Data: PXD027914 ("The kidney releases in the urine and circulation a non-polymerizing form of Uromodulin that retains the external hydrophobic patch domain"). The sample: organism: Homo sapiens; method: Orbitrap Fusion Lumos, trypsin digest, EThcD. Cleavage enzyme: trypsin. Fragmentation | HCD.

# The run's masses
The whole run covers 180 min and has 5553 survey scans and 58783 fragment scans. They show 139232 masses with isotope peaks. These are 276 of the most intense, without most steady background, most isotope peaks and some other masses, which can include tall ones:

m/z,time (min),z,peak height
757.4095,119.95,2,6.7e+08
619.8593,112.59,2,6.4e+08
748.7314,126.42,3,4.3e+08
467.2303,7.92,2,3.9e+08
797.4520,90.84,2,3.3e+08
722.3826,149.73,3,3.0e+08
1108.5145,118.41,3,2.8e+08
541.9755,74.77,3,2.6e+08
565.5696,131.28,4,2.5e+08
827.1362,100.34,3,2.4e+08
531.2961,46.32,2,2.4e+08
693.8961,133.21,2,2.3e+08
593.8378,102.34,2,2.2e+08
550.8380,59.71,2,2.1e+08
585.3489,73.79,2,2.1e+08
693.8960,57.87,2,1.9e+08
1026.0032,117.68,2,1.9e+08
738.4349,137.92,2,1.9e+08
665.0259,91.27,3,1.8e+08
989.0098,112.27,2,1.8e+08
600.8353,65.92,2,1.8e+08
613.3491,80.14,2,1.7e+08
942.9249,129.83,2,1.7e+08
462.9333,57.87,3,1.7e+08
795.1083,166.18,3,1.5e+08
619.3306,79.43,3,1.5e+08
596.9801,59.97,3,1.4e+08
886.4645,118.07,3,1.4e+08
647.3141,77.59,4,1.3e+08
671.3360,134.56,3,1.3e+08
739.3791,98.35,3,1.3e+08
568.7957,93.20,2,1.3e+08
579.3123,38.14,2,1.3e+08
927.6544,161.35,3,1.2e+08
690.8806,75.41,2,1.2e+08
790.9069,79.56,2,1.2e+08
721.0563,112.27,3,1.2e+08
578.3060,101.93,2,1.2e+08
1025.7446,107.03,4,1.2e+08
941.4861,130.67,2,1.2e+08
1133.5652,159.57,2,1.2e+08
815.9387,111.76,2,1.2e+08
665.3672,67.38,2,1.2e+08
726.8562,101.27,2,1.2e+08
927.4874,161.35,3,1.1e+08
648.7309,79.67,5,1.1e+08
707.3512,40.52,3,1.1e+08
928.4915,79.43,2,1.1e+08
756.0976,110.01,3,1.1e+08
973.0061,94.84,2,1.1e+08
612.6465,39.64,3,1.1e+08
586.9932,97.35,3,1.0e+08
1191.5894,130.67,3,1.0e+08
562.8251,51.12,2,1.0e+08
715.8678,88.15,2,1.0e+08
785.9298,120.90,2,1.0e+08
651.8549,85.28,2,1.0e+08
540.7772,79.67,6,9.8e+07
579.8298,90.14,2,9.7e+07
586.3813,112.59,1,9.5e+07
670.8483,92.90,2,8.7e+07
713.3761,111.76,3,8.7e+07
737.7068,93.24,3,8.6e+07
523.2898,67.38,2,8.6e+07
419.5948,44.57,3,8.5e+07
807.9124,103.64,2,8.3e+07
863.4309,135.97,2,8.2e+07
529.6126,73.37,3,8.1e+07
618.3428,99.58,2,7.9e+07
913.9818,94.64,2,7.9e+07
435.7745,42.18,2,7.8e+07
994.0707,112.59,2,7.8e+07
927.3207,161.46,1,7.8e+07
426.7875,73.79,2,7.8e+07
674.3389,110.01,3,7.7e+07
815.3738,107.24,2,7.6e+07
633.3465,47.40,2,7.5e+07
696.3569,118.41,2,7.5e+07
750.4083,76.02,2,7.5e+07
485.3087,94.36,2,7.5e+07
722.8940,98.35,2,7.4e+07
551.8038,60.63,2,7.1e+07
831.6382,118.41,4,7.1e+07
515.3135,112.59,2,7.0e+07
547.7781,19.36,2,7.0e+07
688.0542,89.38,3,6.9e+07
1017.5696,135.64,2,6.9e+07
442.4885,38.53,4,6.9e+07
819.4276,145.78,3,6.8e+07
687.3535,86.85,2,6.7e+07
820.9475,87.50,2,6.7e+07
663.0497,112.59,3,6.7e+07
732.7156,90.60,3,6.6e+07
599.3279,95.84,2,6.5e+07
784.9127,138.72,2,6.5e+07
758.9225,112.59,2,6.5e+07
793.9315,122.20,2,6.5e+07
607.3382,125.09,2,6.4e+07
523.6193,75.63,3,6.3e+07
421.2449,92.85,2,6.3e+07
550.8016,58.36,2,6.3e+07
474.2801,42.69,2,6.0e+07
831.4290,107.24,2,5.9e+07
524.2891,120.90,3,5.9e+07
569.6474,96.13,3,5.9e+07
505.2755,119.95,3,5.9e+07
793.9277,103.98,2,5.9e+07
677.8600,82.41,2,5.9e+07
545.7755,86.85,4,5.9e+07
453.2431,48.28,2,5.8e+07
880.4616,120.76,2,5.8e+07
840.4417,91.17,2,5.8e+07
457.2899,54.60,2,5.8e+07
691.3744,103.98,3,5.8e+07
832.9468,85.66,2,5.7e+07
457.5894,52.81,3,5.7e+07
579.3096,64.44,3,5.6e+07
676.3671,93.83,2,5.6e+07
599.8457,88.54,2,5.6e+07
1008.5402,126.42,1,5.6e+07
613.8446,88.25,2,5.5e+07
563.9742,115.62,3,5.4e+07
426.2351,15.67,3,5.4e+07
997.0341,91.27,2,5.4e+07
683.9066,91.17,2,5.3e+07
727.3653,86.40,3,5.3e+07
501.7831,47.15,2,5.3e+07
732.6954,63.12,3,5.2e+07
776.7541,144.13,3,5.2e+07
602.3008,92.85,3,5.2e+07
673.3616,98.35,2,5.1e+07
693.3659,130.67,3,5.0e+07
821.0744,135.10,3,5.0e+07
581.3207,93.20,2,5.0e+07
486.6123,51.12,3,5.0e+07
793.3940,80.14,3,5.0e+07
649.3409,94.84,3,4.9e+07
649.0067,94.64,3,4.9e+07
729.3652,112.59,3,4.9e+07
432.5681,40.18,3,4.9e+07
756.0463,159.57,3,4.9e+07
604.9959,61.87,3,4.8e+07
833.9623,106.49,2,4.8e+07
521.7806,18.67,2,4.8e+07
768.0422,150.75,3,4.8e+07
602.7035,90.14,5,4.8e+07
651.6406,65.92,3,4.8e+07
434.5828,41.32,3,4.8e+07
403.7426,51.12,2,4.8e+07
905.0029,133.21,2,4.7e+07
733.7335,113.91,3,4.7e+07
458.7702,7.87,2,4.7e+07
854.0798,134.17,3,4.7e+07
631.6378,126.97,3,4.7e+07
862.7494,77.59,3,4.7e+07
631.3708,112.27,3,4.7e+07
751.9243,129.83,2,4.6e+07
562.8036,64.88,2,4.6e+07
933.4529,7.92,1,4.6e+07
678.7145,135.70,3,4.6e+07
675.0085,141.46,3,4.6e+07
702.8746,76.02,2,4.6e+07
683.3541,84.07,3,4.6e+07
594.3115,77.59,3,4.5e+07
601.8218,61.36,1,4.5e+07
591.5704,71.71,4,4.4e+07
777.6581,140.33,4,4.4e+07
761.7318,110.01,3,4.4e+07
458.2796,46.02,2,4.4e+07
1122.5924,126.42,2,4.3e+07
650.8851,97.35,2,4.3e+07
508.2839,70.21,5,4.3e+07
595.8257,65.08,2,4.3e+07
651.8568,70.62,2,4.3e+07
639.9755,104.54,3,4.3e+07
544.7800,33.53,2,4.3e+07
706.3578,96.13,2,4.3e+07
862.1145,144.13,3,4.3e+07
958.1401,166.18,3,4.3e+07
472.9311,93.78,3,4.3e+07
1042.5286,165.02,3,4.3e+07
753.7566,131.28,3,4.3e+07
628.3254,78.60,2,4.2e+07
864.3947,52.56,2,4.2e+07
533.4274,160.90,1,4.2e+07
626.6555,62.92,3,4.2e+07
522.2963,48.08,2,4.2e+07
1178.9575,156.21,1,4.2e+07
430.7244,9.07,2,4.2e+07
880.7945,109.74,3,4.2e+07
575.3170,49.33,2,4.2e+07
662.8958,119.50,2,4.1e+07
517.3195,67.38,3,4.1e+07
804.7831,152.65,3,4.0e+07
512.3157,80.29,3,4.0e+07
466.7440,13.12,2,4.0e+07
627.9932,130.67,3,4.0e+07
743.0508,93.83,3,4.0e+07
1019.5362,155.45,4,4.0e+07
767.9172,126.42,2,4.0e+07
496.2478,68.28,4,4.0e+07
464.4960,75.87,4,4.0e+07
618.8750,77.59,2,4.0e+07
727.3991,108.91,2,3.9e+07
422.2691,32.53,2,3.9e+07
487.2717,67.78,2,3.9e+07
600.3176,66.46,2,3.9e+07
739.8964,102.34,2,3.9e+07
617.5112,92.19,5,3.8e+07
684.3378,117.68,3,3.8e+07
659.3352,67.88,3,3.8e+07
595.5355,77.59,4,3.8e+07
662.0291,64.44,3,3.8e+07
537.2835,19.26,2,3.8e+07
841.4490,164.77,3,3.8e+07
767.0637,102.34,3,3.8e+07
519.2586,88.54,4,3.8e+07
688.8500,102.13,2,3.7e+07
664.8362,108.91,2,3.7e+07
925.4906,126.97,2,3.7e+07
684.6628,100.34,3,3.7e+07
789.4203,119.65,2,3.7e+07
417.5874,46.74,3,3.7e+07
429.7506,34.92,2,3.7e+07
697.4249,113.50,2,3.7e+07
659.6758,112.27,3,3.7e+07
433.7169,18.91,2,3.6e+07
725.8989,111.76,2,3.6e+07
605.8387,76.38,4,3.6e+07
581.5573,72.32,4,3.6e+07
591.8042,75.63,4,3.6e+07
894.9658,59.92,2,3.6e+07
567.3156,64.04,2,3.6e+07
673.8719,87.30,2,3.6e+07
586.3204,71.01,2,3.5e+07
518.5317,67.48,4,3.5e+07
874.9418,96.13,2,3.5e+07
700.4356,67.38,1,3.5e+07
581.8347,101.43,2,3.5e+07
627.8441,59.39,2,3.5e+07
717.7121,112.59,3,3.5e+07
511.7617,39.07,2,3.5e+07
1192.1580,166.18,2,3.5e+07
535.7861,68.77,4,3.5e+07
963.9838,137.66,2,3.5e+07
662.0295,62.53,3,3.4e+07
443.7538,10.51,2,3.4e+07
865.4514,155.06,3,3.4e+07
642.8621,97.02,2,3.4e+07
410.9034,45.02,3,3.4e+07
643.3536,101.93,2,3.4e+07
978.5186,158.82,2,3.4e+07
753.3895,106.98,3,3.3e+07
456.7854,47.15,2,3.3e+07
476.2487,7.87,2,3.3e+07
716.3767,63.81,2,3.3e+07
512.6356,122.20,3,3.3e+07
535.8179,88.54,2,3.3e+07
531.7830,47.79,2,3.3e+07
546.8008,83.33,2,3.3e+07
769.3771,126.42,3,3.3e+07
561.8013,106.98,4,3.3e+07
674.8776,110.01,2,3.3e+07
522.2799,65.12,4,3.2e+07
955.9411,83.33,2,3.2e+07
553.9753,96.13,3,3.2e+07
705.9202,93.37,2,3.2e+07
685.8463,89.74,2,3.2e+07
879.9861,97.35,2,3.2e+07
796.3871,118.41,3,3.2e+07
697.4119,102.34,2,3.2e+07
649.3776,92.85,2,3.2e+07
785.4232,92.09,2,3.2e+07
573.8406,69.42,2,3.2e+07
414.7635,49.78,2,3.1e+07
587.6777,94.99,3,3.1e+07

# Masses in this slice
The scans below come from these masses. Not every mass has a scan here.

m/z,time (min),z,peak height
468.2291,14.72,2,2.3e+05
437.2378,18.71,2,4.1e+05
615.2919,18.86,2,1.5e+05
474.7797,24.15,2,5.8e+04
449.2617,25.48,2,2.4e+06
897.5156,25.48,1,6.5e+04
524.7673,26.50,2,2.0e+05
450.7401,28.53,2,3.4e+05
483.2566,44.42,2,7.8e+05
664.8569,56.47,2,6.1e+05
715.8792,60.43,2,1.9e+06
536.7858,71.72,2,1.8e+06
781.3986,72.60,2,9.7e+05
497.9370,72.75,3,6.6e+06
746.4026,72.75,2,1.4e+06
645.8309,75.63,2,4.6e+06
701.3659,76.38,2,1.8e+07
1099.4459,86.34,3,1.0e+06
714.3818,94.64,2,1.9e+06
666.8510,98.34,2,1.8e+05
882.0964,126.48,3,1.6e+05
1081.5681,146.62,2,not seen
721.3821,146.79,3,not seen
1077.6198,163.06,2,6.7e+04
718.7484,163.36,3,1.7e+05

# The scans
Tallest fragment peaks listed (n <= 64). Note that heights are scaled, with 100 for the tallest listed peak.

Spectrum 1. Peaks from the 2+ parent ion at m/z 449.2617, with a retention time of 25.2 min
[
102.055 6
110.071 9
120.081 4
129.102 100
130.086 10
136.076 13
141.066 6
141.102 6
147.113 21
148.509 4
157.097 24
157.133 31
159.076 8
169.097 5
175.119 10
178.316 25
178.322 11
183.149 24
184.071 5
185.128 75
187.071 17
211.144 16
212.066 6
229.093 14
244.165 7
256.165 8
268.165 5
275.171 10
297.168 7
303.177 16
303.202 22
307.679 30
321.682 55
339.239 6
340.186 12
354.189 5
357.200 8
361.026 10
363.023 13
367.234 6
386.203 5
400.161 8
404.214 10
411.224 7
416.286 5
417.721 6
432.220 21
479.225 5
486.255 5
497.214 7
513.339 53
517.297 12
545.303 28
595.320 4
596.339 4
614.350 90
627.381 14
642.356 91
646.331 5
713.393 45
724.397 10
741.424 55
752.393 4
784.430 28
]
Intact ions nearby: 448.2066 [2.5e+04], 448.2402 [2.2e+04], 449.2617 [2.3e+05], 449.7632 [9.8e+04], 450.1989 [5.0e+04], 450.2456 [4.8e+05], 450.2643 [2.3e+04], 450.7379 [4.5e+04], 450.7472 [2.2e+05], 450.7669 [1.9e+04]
Proposed sequence: GVNNPIGVK
Confidence in the match: 98%
Ions assigned: y1 = 147.113, y3 = 303.202, y4 = 416.286, y5 = 513.339, y6 = 627.381, y7 = 741.424, b2 = 157.097, b6 = 595.320, y1-17 = 130.086, y7-17 = 724.397, a2 = 129.102, PIG internal = 268.165, PIGV internal = 367.234
Probable co-eluting peptide: LAAPIEQR (2+), giving y1 = 175.119, b2 = 185.128, b3 = 256.165, y2 = 303.177, y3 = 432.220, y4 = 545.303, y5 = 642.356, y6 = 713.393, y7 = 784.430

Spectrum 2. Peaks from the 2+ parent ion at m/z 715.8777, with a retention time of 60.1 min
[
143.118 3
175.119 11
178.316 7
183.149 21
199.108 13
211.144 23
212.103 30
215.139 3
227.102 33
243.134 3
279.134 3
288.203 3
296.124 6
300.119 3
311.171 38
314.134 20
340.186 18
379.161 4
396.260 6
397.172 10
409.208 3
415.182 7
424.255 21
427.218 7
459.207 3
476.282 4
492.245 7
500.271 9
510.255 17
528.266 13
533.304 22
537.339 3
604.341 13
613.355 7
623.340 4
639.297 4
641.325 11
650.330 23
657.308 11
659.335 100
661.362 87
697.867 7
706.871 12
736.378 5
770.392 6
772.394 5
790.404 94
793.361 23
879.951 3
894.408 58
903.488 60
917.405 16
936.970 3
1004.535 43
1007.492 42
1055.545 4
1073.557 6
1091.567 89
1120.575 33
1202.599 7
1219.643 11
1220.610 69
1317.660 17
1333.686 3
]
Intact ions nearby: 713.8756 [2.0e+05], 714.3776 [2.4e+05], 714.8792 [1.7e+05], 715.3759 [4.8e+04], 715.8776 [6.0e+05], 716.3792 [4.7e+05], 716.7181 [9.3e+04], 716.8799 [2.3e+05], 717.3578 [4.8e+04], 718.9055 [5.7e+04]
Proposed sequence: LPESTLEGAGSTLR
Confidence in the match: 99%
Ions assigned: y1 = 175.119, y2 = 288.203, y4 = 476.282, y5 = 533.304, y6 = 604.341, y7 = 661.362, y8 = 790.404, y9 = 903.488, y10 = 1004.535, y11 = 1091.567, y12 = 1220.610, y13 = 1317.660, y13^2 = 659.335, b2 = 211.144, b3 = 340.186, b4 = 427.218, b5 = 528.266, b7 = 770.392, y8-18 = 772.394, y11-18 = 1073.557, y12-18 = 1202.599, y13-18^2 = 650.330, b4-18 = 409.208, b5-18 = 510.255, b6-18 = 623.340, a2 = 183.149, a5 = 500.271, p-18^2 = 706.871, PE-28 internal = 199.108, TL internal = 215.139, PE internal = 227.102, LE internal = 243.134, PES-18 internal = 296.124, PES internal = 314.134, PEST internal = 415.182, PESTLE internal = 657.308

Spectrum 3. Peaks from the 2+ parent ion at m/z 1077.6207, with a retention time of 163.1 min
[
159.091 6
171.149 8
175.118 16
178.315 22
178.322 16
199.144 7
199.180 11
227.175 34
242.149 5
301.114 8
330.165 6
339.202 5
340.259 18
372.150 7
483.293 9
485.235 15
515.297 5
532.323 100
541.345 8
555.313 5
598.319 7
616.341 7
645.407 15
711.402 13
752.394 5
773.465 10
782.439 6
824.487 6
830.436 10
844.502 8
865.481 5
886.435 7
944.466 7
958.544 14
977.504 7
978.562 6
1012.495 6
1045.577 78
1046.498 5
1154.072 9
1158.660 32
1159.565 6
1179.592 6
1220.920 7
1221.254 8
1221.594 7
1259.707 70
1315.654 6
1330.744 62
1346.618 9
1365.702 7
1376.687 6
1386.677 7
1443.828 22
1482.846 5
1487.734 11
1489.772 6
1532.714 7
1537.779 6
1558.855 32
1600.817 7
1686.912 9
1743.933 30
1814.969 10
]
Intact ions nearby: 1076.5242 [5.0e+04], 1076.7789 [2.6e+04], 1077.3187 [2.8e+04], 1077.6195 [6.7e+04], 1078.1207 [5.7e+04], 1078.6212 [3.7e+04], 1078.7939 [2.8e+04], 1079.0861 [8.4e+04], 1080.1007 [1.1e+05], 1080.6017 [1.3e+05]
Proposed sequence: LLLAGQDLATISNAQIPFLR
Confidence in the match: 99%
Ions assigned: y1 = 175.118, y4 = 532.323, y5 = 645.407, y6 = 773.465, y7 = 844.502, y8 = 958.544, y9 = 1045.577, y10 = 1158.660, y11 = 1259.707, y12 = 1330.744, y13 = 1443.828, y14 = 1558.855, y15 = 1686.912, y16 = 1743.933, y17 = 1814.969, b2 = 227.175, b3 = 340.259, b7 = 711.402, b8 = 824.487, y4-17 = 515.297, b10-18 = 978.562, a2 = 199.180, QI internal = 242.149, GQD internal = 301.114, QIP internal = 339.202, AGQD internal = 372.150

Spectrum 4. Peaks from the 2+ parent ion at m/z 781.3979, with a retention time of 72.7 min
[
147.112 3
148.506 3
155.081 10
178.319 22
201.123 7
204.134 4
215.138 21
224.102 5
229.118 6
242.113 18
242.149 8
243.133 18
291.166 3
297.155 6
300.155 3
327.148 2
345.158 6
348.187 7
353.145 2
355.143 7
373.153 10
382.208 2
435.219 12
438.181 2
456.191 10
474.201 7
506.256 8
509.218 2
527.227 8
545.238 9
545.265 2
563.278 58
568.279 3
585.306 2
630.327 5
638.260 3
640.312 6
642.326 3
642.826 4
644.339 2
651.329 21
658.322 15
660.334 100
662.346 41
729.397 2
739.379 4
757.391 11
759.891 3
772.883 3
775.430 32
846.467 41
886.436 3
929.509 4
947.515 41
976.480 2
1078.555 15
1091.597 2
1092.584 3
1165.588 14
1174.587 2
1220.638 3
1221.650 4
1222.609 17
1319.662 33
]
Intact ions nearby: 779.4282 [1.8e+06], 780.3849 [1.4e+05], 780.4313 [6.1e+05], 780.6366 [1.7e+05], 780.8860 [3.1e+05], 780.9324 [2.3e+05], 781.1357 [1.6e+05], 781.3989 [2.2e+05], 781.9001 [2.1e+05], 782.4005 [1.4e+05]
Proposed sequence: IEPGSMTALVGASGSGK
Confidence in the match: 99%
Ions assigned: y1 = 147.112, y2 = 204.134, y3 = 291.166, y4 = 348.187, y5 = 435.219, y6 = 506.256, y7 = 563.278, y8 = 662.346, y9 = 775.430, y10 = 846.467, y11 = 947.515, y12 = 1078.555, y13 = 1165.588, y14 = 1222.609, y15 = 1319.662, y15^2 = 660.334, b2 = 243.133, y7-18 = 545.265, y8-18 = 644.339, y11-18 = 929.509, y15-18^2 = 651.329, a2 = 215.138, p-17^2 = 772.883, PG internal = 155.081, PGS-18 internal = 224.102, PGS internal = 242.113, PGSM internal = 373.153, PGSMT internal = 474.201, PGSMTA internal = 545.238

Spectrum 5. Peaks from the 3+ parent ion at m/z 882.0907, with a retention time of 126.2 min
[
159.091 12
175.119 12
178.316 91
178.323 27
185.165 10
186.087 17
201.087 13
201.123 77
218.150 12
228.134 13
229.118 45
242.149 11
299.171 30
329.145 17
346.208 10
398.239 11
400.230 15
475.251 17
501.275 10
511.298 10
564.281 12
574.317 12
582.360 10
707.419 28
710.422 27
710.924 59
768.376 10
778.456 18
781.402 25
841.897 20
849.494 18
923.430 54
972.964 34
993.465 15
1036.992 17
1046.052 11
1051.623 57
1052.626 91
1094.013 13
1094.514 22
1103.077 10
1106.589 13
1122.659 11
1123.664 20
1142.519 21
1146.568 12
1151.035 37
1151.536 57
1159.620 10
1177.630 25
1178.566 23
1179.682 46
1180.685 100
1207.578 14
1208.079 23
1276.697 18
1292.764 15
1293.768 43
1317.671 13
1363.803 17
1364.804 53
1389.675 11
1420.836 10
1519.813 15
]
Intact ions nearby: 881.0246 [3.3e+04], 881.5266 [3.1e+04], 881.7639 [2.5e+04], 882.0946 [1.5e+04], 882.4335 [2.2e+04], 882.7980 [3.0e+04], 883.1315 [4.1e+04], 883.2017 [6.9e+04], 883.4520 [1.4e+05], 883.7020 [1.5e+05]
Proposed sequence: DIIN[Deamidated]NQVYSYDRWNTWVEQAK selected as M+1
Confidence in the match: 40%
Also possible: DIINNQVYSYDRWNTWVEQAK selected as M+2, probability 30%; DIINN[Deamidated]QVYSYDRWNTWVEQAK selected as M+1, probability 20%
The extra dalton could be deamidation or an isotope peak.
Ions assigned for the first candidate: y2 = 218.150, y3 = 346.208, y4 = 475.251, y5 = 574.317, y10 = 1317.671, y13^2 = 841.897, y14^2 = 923.430, y15^2 = 972.964, y16^2 = 1036.992, y17^2 = 1094.013, y18^2 = 1151.536, y19^2 = 1208.079, b2 = 229.118, y18-18^2 = 1142.519, a2 = 201.123, EQA internal = 329.145, immonium W = 159.091, y17^2 13C = 1094.514

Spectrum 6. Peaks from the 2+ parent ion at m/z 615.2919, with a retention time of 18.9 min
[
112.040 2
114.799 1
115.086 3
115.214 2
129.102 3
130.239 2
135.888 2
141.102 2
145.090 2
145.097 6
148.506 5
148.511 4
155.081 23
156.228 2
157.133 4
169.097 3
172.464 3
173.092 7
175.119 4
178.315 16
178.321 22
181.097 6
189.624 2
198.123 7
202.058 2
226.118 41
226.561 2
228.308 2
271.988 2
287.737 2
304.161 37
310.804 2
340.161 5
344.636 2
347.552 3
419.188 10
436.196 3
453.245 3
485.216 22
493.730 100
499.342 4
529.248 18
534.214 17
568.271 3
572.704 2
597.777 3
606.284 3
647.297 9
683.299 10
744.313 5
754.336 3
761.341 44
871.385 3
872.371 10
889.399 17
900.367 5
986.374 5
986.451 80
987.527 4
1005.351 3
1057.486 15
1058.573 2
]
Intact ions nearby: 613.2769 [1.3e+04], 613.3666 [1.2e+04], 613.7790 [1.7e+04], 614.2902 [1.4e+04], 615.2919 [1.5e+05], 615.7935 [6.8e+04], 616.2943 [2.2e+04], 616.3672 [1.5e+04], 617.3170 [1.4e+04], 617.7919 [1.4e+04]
Proposed sequence: ATAPQNLDDER
Confidence in the match: 99%
Ions assigned: y1 = 175.119, y2 = 304.161, y3 = 419.188, y4 = 534.214, y5 = 647.297, y6 = 761.341, y7 = 889.399, y8 = 986.451, y8^2 = 493.730, y9 = 1057.486, y9^2 = 529.248, b2 = 173.092, y6-17 = 744.313, y7-18 = 871.385, y7-17 = 872.371, y7-18^2 = 436.196, y8-17^2 = 485.216, b2-18 = 155.081, b3-18 = 226.118, a2 = 145.097, p-18^2 = 606.284, AP-28 internal = 141.102, AP internal = 169.097, PQN internal = 340.161, PQNL internal = 453.245, PQNLD internal = 568.271, PQNLDD internal = 683.299

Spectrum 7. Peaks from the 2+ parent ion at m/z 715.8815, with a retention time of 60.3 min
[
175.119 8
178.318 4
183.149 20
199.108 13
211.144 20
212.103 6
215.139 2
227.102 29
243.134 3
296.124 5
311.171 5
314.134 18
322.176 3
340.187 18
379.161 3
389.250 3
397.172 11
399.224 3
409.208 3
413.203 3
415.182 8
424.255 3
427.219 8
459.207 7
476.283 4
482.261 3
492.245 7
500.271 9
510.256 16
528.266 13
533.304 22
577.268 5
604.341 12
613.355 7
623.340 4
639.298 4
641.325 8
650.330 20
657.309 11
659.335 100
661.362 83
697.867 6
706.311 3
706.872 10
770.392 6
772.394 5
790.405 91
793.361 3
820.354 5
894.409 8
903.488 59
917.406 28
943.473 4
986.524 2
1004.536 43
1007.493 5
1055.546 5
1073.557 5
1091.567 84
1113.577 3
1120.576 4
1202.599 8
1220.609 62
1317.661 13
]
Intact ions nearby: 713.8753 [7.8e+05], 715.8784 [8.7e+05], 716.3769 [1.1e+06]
Same precursor as scan 2 and at about the same time. Recurring here: that scan's y7, y8, y9, y10, y11, y12, y13 and y13^2.
Proposed sequence: LPESTLEGAGSTLR
Confidence in the match: 99%
Ions assigned: y1 = 175.119, y3 = 389.250, y4 = 476.283, y5 = 533.304, y6 = 604.341, y7 = 661.362, y8 = 790.405, y9 = 903.488, y10 = 1004.536, y11 = 1091.567, y12 = 1220.609, y13 = 1317.661, y13^2 = 659.335, b2 = 211.144, b3 = 340.187, b4 = 427.219, b5 = 528.266, b7 = 770.392, y8-18 = 772.394, y10-18 = 986.524, y11-18 = 1073.557, y12-18 = 1202.599, y13-18^2 = 650.330, b3-18 = 322.176, b4-18 = 409.208, b5-18 = 510.256, b6-18 = 623.340, a2 = 183.149, a4 = 399.224, a5 = 500.271, p-18^2 = 706.872, PE-28 internal = 199.108, TL internal = 215.139, PE internal = 227.102, PES-18 internal = 296.124, PES internal = 314.134, PEST internal = 415.182, PESTLE internal = 657.309
Probable co-eluting peptide: IEDLKDGATVAIPNEGSNSGR (3+), giving b2 = 243.134, y6 = 577.268, y7 = 706.311, y8 = 820.354, y9 = 917.406, b9 = 943.473, b11 = 1113.577

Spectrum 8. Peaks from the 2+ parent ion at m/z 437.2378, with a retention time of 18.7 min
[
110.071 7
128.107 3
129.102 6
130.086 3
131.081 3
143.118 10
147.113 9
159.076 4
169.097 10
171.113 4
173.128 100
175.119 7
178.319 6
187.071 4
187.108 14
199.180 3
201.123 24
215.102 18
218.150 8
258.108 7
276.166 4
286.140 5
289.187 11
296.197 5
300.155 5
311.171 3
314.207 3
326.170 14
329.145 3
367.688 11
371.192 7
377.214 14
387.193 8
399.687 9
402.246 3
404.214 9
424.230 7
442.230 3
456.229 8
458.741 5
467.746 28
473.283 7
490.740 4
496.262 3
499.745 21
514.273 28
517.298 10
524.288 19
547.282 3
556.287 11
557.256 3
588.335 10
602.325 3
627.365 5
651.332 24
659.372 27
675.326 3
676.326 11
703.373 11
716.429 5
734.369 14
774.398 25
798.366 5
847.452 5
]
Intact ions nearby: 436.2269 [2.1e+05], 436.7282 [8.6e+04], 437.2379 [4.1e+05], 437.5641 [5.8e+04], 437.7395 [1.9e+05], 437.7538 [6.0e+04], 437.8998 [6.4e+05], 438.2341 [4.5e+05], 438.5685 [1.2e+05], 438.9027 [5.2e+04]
Proposed sequence: VDAALDAAK
Confidence in the match: 99%
Ions assigned: y1 = 147.113, y2 = 218.150, y3 = 289.187, y4 = 404.214, y5 = 517.298, y6 = 588.335, y7 = 659.372, y8 = 774.398, b2 = 215.102, b3 = 286.140, y1-18 = 129.102, y1-17 = 130.086, y2-17 = 201.123, a2 = 187.108, DAA internal = 258.108, ALD internal = 300.155, DAAL internal = 371.192
Probable co-eluting peptide: SLLSLM[Oxidation]HHTTR (3+), giving y1 = 175.119, y2 = 276.166, b3 = 314.207, y3 = 377.214, y4 = 514.273, y5 = 651.332, y6 = 798.366

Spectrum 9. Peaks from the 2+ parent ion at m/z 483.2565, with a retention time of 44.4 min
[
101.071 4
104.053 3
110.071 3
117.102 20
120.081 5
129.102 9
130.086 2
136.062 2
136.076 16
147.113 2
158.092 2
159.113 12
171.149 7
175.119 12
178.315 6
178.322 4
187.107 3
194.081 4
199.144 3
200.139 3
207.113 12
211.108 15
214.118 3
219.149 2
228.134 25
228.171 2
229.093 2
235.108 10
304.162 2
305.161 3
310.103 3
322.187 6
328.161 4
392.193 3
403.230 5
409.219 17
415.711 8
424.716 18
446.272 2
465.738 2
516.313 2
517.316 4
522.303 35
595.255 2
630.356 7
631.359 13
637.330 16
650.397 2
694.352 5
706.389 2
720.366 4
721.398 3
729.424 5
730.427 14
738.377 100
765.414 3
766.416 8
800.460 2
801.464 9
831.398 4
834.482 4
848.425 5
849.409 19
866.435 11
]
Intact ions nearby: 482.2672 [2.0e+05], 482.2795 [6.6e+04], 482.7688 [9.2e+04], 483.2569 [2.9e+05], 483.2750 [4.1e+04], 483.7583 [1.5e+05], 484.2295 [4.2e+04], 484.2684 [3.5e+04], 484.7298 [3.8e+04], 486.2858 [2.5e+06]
Proposed sequence: VQTDLSFR
Confidence in the match: 99%
Ions assigned: y1 = 175.119, y2 = 322.187, y3 = 409.219, y4 = 522.303, y5 = 637.330, y6 = 738.377, y7 = 866.435, b2 = 228.134, y1-17 = 158.092, y2-17 = 305.161, y3-17 = 392.193, y6-18 = 720.366, y7-18 = 848.425, y7-17 = 849.409, y7-18^2 = 424.716, b2-17 = 211.108, a2 = 200.139, immonium Q = 101.071, immonium F = 120.081
Probable co-eluting peptide: YAVNIVER (2+), giving b2 = 235.108, y2 = 304.162, y3 = 403.230, y4 = 516.313, y5 = 630.356, y6 = 729.424, y7 = 800.460

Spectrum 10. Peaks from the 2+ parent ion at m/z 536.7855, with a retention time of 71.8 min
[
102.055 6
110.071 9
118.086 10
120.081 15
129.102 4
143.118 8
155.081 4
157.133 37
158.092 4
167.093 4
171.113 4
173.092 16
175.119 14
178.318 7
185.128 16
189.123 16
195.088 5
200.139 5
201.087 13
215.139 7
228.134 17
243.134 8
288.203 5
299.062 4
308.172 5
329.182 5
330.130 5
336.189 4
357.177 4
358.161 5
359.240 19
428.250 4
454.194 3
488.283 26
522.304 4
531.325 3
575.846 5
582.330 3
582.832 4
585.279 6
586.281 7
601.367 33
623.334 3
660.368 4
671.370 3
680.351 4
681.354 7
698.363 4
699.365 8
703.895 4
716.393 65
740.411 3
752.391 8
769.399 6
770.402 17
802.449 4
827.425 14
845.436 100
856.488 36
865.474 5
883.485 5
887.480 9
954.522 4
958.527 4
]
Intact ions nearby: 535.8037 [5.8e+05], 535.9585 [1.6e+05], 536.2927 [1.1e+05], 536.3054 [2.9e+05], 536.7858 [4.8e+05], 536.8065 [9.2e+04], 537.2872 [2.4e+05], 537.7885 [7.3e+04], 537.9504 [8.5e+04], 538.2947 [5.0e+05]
Proposed sequence: GGIEDLEAIR
Confidence in the match: 99%
Ions assigned: y1 = 175.119, y2 = 288.203, y3 = 359.240, y4 = 488.283, y5 = 601.367, y6 = 716.393, y7 = 845.436, y8 = 958.527, b3 = 228.134, b4 = 357.177, y1-17 = 158.092, y6-17 = 699.365, y7-18 = 827.425, b5-18 = 454.194, a3 = 200.139, a4 = 329.182, GI-28 internal = 143.118, AI-28 internal = 157.133, GI internal = 171.113, EA-28 internal = 173.092, AI internal = 185.128, EA internal = 201.087, IE-28 internal = 215.139, IE internal = 243.134, IED internal = 358.161, immonium E = 102.055

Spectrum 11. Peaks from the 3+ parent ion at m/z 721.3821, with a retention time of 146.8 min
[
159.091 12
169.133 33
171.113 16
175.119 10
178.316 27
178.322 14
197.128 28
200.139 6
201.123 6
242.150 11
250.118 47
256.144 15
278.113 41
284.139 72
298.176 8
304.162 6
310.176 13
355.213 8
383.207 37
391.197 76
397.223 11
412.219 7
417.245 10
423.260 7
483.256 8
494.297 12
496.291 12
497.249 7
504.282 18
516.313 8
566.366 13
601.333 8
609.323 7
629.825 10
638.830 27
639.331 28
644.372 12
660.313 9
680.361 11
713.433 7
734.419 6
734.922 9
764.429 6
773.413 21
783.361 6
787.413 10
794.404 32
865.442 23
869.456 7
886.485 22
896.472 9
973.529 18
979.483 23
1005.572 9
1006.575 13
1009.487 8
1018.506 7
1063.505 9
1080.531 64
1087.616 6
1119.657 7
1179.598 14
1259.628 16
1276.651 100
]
Proposed sequence: NYILPWVPVTNANADALYK
Confidence in the match: 99%
Ions assigned: y2 = 310.176, y3 = 423.260, y4 = 494.297, y5 = 609.323, y6 = 680.361, y7 = 794.404, y8 = 865.442, y9 = 979.483, y10 = 1080.531, y11 = 1179.598, y12 = 1276.651, y12^2 = 638.830, b2 = 278.113, b3 = 391.197, b4 = 504.282, b5 = 601.333, b6 = 787.413, b7 = 886.485, y10-17 = 1063.505, y12-17 = 1259.628, y12-18^2 = 629.825, b7-17 = 869.456, a2 = 250.118, VP-28 internal = 169.133, VP internal = 197.128, VT internal = 201.123, PW-28 internal = 256.144, PW internal = 284.139, PVT internal = 298.176, PWV internal = 383.207, LPW internal = 397.223, PVTN internal = 412.219, PVTNA internal = 483.256, LPWV internal = 496.291, immonium W = 159.091, y12^2 13C = 639.331

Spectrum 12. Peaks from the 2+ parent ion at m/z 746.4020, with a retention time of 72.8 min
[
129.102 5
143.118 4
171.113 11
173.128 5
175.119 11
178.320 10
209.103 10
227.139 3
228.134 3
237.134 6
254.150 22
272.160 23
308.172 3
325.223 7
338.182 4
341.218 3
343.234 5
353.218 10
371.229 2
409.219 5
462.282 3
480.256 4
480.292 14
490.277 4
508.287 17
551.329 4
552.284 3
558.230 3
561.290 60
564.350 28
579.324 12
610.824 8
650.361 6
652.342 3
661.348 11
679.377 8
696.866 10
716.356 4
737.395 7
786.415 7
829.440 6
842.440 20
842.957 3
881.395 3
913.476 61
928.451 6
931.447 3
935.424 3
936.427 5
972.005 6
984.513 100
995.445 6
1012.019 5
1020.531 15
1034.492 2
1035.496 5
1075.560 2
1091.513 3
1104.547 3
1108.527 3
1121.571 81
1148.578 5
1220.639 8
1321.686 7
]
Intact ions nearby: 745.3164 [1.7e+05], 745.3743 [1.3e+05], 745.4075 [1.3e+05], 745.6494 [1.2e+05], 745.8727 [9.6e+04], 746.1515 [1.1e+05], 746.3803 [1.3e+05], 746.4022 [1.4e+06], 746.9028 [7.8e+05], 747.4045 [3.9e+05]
Proposed sequence: VATVHAAYDYLLR
Confidence in the match: 99%
Ions assigned: y1 = 175.119, y4 = 564.350, y5 = 679.377, y6 = 842.440, y7 = 913.476, y8 = 984.513, y9 = 1121.571, y9^2 = 561.290, y10 = 1220.639, y10^2 = 610.824, y11 = 1321.686, y11^2 = 661.348, y12^2 = 696.866, b2 = 171.113, b3 = 272.160, b4 = 371.229, b5 = 508.287, b6 = 579.324, b7 = 650.361, b9 = 928.451, b10 = 1091.513, y9-17 = 1104.547, y9-18^2 = 552.284, y11-18^2 = 652.342, b3-18 = 254.150, b4-18 = 353.218, b5-18 = 490.277, a2 = 143.118, a4 = 343.234, a5 = 480.292, a6 = 551.329, p-18^2 = 737.395, HA internal = 209.103, VH internal = 237.134, VHA internal = 308.172, TVH internal = 338.182, ATVH internal = 409.219

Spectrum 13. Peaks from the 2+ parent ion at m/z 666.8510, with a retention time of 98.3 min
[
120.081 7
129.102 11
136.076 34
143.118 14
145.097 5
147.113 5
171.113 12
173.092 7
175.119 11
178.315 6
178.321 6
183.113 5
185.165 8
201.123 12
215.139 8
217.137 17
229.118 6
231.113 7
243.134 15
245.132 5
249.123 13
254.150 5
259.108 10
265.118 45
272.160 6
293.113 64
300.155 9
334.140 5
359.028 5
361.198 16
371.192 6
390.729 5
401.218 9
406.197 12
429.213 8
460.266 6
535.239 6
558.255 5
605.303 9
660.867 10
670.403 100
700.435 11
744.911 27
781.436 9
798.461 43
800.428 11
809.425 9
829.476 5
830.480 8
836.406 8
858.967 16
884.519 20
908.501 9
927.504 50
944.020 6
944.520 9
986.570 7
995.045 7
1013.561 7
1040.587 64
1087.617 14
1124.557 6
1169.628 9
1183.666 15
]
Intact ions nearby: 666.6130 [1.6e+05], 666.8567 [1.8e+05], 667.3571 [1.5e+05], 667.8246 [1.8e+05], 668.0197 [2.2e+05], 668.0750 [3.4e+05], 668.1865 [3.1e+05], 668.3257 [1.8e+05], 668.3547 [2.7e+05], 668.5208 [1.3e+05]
Proposed sequence: YELEQPLVWR
Confidence in the match: 99%
Ions assigned: y1 = 175.119, y2 = 361.198, y3 = 460.266, y5 = 670.403, y6 = 798.461, y7 = 927.504, y8 = 1040.587, y9 = 1169.628, b2 = 293.113, b3 = 406.197, b4 = 535.239, y6-17 = 781.436, a2 = 265.118, EL-28 internal = 215.139, EL internal = 243.134, LEQ internal = 371.192, immonium Y = 136.076
Probable co-eluting peptide: EFGLEVTAVVEPAHGIEPSPSQLKK (4+), giving y1 = 147.113, b3 = 334.140, y6 = 700.435, y8 = 884.519, y9 = 1013.561, y11 = 1183.666

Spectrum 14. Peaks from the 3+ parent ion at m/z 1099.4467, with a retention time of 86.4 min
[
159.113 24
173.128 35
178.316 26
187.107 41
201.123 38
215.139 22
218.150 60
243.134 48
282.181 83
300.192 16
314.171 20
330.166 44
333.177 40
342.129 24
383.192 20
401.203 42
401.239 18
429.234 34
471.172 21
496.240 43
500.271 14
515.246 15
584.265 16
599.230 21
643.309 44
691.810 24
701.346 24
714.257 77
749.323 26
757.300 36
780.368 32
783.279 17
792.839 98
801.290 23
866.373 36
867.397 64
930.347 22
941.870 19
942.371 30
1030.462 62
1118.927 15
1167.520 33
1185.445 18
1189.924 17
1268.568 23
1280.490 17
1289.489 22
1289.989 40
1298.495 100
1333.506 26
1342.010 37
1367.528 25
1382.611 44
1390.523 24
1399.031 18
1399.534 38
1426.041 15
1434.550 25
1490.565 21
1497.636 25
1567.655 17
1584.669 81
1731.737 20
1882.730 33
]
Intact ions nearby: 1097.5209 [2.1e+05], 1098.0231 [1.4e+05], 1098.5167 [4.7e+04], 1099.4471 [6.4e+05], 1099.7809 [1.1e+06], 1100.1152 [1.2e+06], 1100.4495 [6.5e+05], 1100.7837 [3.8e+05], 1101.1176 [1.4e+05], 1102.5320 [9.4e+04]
Proposed sequence: VSLEANSPEDEQDC[Trioxidation]FSDNTHYSHFYDAK
Confidence in the match: 90%
Ions assigned: y2 = 218.150, y3 = 333.177, y4 = 496.240, y5 = 643.309, y6 = 780.368, y7 = 867.397, y8 = 1030.462, y9 = 1167.520, y9^2 = 584.265, y10 = 1268.568, y11 = 1382.611, y11^2 = 691.810, y12 = 1497.636, y12^2 = 749.323, y13 = 1584.669, y13^2 = 792.839, y14 = 1731.737, y14^2 = 866.373, y15 = 1882.730, y15^2 = 941.870, y19^2 = 1185.445, y21^2 = 1298.495, y22^2 = 1342.010, y23^2 = 1399.031, y24^2 = 1434.550, b2 = 187.107, b3 = 300.192, b4 = 429.234, b5 = 500.271, b7 = 701.346, y2-17 = 201.123, y13-17 = 1567.655, y18-18^2 = 1118.927, y21-18^2 = 1289.489, y21-17^2 = 1289.989, y22-17^2 = 1333.506, y23-17^2 = 1390.523, y24-17^2 = 1426.041, y25-17^2 = 1490.565, b3-18 = 282.181, a2 = 159.113, a4 = 401.239, LE-28 internal = 215.139, LE internal = 243.134, LEA internal = 314.171, SLE internal = 330.166, PED internal = 342.129, SLEA internal = 401.203, PEDE internal = 471.172, PEDEQ internal = 599.230, PEDEQD internal = 714.257, y15^2 13C = 942.371, y23^2 13C = 1399.534

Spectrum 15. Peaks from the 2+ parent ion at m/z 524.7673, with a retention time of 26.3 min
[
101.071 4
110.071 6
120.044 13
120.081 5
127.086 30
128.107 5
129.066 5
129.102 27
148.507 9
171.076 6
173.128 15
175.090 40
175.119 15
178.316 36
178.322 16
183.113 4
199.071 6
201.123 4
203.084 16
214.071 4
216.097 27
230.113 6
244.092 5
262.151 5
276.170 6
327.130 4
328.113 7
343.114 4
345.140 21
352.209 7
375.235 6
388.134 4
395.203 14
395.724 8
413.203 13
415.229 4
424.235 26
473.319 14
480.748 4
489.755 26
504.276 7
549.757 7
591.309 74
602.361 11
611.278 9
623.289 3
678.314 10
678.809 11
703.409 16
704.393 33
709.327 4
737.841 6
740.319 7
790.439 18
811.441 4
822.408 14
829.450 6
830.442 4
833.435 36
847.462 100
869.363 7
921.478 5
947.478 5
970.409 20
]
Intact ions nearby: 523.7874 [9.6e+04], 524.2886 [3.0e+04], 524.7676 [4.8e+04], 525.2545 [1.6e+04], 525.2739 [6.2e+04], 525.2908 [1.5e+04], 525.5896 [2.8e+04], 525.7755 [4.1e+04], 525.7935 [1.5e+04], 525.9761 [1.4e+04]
Proposed sequence: TNEISEISR
Confidence in the match: 99%
Ions assigned: y1 = 175.119, y2 = 262.151, y3 = 375.235, y4 = 504.276, y5 = 591.309, y6 = 704.393, y7 = 833.435, y8 = 947.478, b2 = 216.097, b3 = 345.140, b2-17 = 199.071, b3-18 = 327.130, b3-17 = 328.113
Probable co-eluting peptide: VTQFKTEETDGYR (3+), giving b2 = 201.123, y3 = 395.203, y5 = 611.278, y6 = 740.319, y7 = 869.363, y8 = 970.409

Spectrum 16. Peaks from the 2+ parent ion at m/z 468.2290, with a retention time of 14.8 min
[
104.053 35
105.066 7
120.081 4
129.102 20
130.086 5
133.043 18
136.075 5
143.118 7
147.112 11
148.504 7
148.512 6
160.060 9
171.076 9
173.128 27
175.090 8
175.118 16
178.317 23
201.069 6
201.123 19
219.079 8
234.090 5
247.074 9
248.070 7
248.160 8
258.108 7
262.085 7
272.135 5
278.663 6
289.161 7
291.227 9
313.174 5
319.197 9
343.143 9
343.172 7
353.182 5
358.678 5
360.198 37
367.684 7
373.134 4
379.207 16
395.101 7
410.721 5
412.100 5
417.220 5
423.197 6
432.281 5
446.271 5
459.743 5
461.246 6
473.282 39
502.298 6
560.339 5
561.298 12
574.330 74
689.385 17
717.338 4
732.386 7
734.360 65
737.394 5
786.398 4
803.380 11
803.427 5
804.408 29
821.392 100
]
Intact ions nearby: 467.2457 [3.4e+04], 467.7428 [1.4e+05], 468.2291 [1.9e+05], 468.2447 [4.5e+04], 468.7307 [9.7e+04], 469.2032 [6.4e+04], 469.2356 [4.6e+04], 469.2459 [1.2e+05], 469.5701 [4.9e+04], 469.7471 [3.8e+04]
Proposed sequence: MDEQLATK
Confidence in the match: 99%
Ions assigned: y1 = 147.112, y2 = 248.160, y3 = 319.197, y4 = 432.281, y5 = 560.339, y6 = 689.385, y7 = 804.408, b2 = 247.074, y1-18 = 129.102, y1-17 = 130.086, y7-18 = 786.398, a2 = 219.079, immonium M = 104.053

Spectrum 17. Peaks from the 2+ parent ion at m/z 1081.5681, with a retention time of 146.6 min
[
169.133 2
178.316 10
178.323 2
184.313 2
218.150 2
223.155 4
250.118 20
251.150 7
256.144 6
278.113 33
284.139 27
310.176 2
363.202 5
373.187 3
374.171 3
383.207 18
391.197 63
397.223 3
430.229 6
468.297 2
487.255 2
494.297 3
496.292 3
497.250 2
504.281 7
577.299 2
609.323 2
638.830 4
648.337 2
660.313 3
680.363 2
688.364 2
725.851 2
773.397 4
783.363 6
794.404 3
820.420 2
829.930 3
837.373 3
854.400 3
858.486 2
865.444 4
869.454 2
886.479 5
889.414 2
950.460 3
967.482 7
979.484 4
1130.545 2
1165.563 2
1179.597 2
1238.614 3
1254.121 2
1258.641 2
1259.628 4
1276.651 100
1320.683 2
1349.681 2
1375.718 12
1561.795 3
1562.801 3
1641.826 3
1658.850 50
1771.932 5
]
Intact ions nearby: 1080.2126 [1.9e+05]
The same neutral mass as scan 11, in a different charge state and at about the same time. Shared peaks include that scan's y5, y6, y7, y8, y9, y11, y12 and y12^2.
Proposed sequence: NYILPWVPVTNANADALYK
Confidence in the match: 99%
Ions assigned: y2 = 310.176, y4 = 494.297, y5 = 609.323, y6 = 680.363, y7 = 794.404, y8 = 865.444, y9 = 979.484, y11 = 1179.597, y12 = 1276.651, y12^2 = 638.830, y13 = 1375.718, y13^2 = 688.364, y14 = 1561.795, y15 = 1658.850, y15^2 = 829.930, y16 = 1771.932, b2 = 278.113, b3 = 391.197, b4 = 504.281, b7 = 886.479, y12-18 = 1258.641, y12-17 = 1259.628, y15-17 = 1641.826, b3-18 = 373.187, b3-17 = 374.171, b4-17 = 487.255, b7-17 = 869.454, a2 = 250.118, a3 = 363.202, a7 = 858.486, PW-28 internal = 256.144, PW internal = 284.139, PWV internal = 383.207, LPW internal = 397.223, LPWV internal = 496.292, y14 13C = 1562.801

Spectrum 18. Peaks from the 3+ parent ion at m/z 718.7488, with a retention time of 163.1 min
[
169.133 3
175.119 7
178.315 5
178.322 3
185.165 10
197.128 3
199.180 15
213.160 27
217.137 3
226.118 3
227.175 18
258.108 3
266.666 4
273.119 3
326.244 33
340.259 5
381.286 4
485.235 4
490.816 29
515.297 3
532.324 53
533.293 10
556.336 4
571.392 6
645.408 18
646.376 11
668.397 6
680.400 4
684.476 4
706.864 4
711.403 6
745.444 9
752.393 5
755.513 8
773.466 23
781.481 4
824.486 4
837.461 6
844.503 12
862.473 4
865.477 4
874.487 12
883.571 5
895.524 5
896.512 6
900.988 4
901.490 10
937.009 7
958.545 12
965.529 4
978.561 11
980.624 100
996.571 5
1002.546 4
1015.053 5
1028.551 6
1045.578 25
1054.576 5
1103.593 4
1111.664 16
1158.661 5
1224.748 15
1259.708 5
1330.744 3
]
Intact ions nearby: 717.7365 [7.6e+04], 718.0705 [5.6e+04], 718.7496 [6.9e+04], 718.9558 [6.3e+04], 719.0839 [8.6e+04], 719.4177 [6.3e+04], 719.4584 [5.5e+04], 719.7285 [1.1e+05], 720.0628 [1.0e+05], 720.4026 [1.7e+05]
Same neutral mass as scan 3, at another charge and at about the same time. Shared peaks include scan 3's y5, y6, y7, y8, y9, y10, y11 and y12.
Proposed sequence: LLLAGQDLATISNAQIPFLR
Confidence in the match: 99%
Ions assigned: y1 = 175.119, y4 = 532.324, y4^2 = 266.666, y5 = 645.408, y6 = 773.466, y7 = 844.503, y8 = 958.545, y9 = 1045.578, y10 = 1158.661, y11 = 1259.708, y12 = 1330.744, b2 = 227.175, b3 = 340.259, b7 = 711.403, b8 = 824.486, b9 = 895.524, b10 = 996.571, y4-17 = 515.297, y9-17 = 1028.551, b10-18 = 978.561, a2 = 199.180, SNA internal = 273.119
Probable co-eluting peptide: VPVGTTIIDSATQEVIGDLTK (3+), giving b2 = 197.128, y5 = 533.293, y6 = 646.376, b7 = 668.397, y7 = 745.444, b8 = 781.481, y8 = 874.487, b9 = 896.512, y9 = 1002.546, b11 = 1054.576, y10 = 1103.593

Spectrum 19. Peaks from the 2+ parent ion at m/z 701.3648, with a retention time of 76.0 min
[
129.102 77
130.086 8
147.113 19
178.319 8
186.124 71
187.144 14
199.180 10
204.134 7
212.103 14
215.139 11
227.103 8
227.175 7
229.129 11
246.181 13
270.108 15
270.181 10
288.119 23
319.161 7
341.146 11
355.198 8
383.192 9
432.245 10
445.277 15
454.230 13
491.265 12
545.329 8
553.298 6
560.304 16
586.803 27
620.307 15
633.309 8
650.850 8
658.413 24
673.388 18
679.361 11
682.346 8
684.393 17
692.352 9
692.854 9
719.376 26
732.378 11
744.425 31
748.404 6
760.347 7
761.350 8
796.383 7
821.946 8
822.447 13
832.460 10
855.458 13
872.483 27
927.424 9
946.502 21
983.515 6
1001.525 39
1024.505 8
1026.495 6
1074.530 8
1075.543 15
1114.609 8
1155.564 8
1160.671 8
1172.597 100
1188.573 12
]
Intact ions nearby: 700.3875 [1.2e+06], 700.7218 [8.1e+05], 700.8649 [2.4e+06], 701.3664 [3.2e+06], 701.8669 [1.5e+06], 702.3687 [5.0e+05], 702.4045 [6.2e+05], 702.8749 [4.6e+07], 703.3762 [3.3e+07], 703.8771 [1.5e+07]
Proposed sequence: ADTLEQAIDGAAVK
Confidence in the match: 99%
Ions assigned: y1 = 147.113, y2 = 246.181, y5 = 445.277, y6 = 560.304, y7 = 673.388, y8 = 744.425, y9 = 872.483, y10 = 1001.525, y11 = 1114.609, b3 = 288.119, y1-18 = 129.102, y1-17 = 130.086, y9-17 = 855.458, y10-18 = 983.515, b3-18 = 270.108, b4-18 = 383.192, p-17^2 = 692.854
Probable co-eluting peptide: LTNDNLVDELEK (2+), giving b2 = 215.139, y5 = 633.309, y6 = 732.378, y9 = 1074.530, y10 = 1188.573

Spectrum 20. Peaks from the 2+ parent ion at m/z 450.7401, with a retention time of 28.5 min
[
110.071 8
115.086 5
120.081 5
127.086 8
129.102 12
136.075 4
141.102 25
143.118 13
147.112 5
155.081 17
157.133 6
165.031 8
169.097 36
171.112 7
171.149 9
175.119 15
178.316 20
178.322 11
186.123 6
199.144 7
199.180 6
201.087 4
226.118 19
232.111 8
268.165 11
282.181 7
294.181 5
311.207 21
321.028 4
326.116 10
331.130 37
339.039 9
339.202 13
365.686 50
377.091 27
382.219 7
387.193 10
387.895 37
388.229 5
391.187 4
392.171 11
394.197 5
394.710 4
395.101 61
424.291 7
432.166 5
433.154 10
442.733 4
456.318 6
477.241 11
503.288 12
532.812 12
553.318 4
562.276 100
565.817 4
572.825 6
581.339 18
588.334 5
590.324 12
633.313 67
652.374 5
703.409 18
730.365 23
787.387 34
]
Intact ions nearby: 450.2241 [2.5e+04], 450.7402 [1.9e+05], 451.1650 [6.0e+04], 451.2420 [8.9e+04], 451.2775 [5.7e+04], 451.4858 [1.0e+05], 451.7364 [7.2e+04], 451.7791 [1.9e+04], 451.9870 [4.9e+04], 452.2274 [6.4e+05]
Proposed sequence: LGPALGGC[Carbamidomethyl]R
Confidence in the match: 99%
Ions assigned: y1 = 175.119, y3 = 392.171, y5 = 562.276, y6 = 633.313, y7 = 730.365, y7^2 = 365.686, y8 = 787.387, y8^2 = 394.197, b2 = 171.112, b3 = 268.165, b4 = 339.202, y4-17 = 432.166, a2 = 143.118, a4 = 311.207, GPA internal = 226.118, PAL internal = 282.181

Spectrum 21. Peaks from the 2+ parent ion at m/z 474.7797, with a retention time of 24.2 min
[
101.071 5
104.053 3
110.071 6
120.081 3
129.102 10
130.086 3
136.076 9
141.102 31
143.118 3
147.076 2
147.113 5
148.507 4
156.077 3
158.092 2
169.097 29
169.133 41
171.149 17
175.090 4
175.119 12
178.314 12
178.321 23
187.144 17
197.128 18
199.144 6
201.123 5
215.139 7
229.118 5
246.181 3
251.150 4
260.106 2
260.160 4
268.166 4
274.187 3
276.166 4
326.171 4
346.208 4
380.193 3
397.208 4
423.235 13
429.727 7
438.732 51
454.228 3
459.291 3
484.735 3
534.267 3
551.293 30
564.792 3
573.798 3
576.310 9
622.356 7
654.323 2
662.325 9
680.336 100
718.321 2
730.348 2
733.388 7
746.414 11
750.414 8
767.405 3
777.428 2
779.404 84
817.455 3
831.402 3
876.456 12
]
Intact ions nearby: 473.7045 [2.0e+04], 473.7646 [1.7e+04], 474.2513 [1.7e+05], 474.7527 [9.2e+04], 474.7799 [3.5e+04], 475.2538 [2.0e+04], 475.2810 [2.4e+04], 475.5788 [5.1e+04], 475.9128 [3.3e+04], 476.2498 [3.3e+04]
Proposed sequence: VVQYLAQK
Confidence in the match: 90%
Ions assigned: y1 = 147.113, y3 = 346.208, y4 = 459.291, y5 = 622.356, y6 = 750.414, b2 = 199.144, y1-18 = 129.102, y1-17 = 130.086, y6-17 = 733.388, a2 = 171.149, immonium Q = 101.071, immonium Y = 136.076
Probable co-eluting peptide: APVEQFTR (2+), giving b2 = 169.097, y1 = 175.119, b3 = 268.166, y2 = 276.166, b4 = 397.208, y3 = 423.235, y4 = 551.293, y5 = 680.336, y6 = 779.404, y7 = 876.456

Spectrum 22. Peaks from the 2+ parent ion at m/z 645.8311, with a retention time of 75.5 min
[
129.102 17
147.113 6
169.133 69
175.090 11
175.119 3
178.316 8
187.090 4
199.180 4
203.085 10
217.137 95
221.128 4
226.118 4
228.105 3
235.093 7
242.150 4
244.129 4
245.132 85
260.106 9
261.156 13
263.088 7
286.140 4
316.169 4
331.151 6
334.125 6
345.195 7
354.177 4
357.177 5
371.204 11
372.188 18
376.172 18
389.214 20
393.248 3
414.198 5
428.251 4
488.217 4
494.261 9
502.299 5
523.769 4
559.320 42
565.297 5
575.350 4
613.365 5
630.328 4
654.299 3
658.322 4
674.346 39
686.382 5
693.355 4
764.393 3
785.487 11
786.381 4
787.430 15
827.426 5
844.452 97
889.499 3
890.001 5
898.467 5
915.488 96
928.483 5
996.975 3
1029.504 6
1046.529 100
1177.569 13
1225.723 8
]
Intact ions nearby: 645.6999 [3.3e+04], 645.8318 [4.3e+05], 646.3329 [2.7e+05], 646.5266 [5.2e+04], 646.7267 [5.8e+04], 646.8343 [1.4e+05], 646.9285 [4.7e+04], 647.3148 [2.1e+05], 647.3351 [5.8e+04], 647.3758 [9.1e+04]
Proposed sequence: LMMAGLDGIQNK
Confidence in the match: 99%
Ions assigned: y1 = 147.113, y2 = 261.156, y3 = 389.214, y4 = 502.299, y5 = 559.320, y6 = 674.346, y7 = 787.430, y8 = 844.452, y9 = 915.488, y10 = 1046.529, y10^2 = 523.769, y11 = 1177.569, b2 = 245.132, b3 = 376.172, y1-18 = 129.102, y2-17 = 244.129, y3-18 = 371.204, y3-17 = 372.188, y8-17 = 827.426, y9-17 = 898.467, y10-17 = 1029.504, a2 = 217.137, MA-28 internal = 175.090, MA internal = 203.085, MM-28 internal = 235.093, IQ internal = 242.150, MAG internal = 260.106, MM internal = 263.088, GLD internal = 286.140, MMA internal = 334.125, AGLD internal = 357.177, DGIQ internal = 414.198

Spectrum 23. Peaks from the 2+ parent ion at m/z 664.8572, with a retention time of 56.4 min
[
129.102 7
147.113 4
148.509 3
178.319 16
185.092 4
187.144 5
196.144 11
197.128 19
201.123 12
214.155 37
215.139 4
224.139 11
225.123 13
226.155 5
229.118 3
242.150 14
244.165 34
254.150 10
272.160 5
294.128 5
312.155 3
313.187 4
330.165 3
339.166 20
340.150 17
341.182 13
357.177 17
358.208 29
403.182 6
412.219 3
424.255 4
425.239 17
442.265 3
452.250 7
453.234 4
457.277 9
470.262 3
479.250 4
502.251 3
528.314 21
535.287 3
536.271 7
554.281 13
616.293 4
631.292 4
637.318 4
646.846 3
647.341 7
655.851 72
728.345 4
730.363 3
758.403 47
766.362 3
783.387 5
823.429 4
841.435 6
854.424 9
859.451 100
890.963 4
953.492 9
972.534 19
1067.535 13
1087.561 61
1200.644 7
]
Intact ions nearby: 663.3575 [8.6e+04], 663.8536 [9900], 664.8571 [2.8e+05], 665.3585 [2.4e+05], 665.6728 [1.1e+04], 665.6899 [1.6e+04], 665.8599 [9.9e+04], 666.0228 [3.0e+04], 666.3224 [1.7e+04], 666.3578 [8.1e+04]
Proposed sequence: QLDITTEAVNPK
Confidence in the match: 99%
Ions assigned: y1 = 147.113, y2 = 244.165, y3 = 358.208, y4 = 457.277, y5 = 528.314, y7 = 758.403, y8 = 859.451, y9 = 972.534, y10 = 1087.561, y11 = 1200.644, b2 = 242.150, b3 = 357.177, b4 = 470.262, y1-18 = 129.102, y2-18 = 226.155, y3-17 = 341.182, y8-18 = 841.435, b2-18 = 224.139, b2-17 = 225.123, b3-18 = 339.166, b3-17 = 340.150, b4-18 = 452.250, b4-17 = 453.234, b5-17 = 554.281, b7-18 = 783.387, b8-18 = 854.424, b9-18 = 953.492, b10-18 = 1067.535, a2 = 214.155, a4 = 442.265, p-18^2 = 655.851, IT-28 internal = 187.144, IT-18 internal = 197.128, LD-28 internal = 201.123, IT internal = 215.139, LD internal = 229.118, DIT-18 internal = 312.155, DIT internal = 330.165, TTEA internal = 403.182

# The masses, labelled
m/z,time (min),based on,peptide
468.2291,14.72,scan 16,MDEQLATK
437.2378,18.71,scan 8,VDAALDAAK
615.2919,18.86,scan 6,ATAPQNLDDER
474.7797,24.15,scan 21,VVQYLAQK
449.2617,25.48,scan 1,GVNNPIGVK
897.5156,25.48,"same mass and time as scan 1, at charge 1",GVNNPIGVK
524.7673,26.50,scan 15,TNEISEISR
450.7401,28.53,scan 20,LGPALGGC[Carbamidomethyl]R
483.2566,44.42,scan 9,VQTDLSFR
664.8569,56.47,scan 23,QLDITTEAVNPK
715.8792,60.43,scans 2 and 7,LPESTLEGAGSTLR
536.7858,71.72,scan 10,GGIEDLEAIR
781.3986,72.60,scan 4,IEPGSMTALVGASGSGK
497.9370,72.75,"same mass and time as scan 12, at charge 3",VATVHAAYDYLLR
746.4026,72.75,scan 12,VATVHAAYDYLLR
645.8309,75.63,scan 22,LMMAGLDGIQNK
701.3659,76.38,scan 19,ADTLEQAIDGAAVK
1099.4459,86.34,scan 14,VSLEANSPEDEQDC[Trioxidation]FSDNTHYSHFYDAK
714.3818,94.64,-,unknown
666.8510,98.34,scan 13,YELEQPLVWR
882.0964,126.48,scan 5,DIIN[Deamidated]NQVYSYDRWNTWVEQAK selected as M+1 (uncertain)
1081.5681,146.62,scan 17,NYILPWVPVTNANADALYK
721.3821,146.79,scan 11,NYILPWVPVTNANADALYK
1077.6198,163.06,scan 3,LLLAGQDLATISNAQIPFLR
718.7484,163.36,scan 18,LLLAGQDLATISNAQIPFLR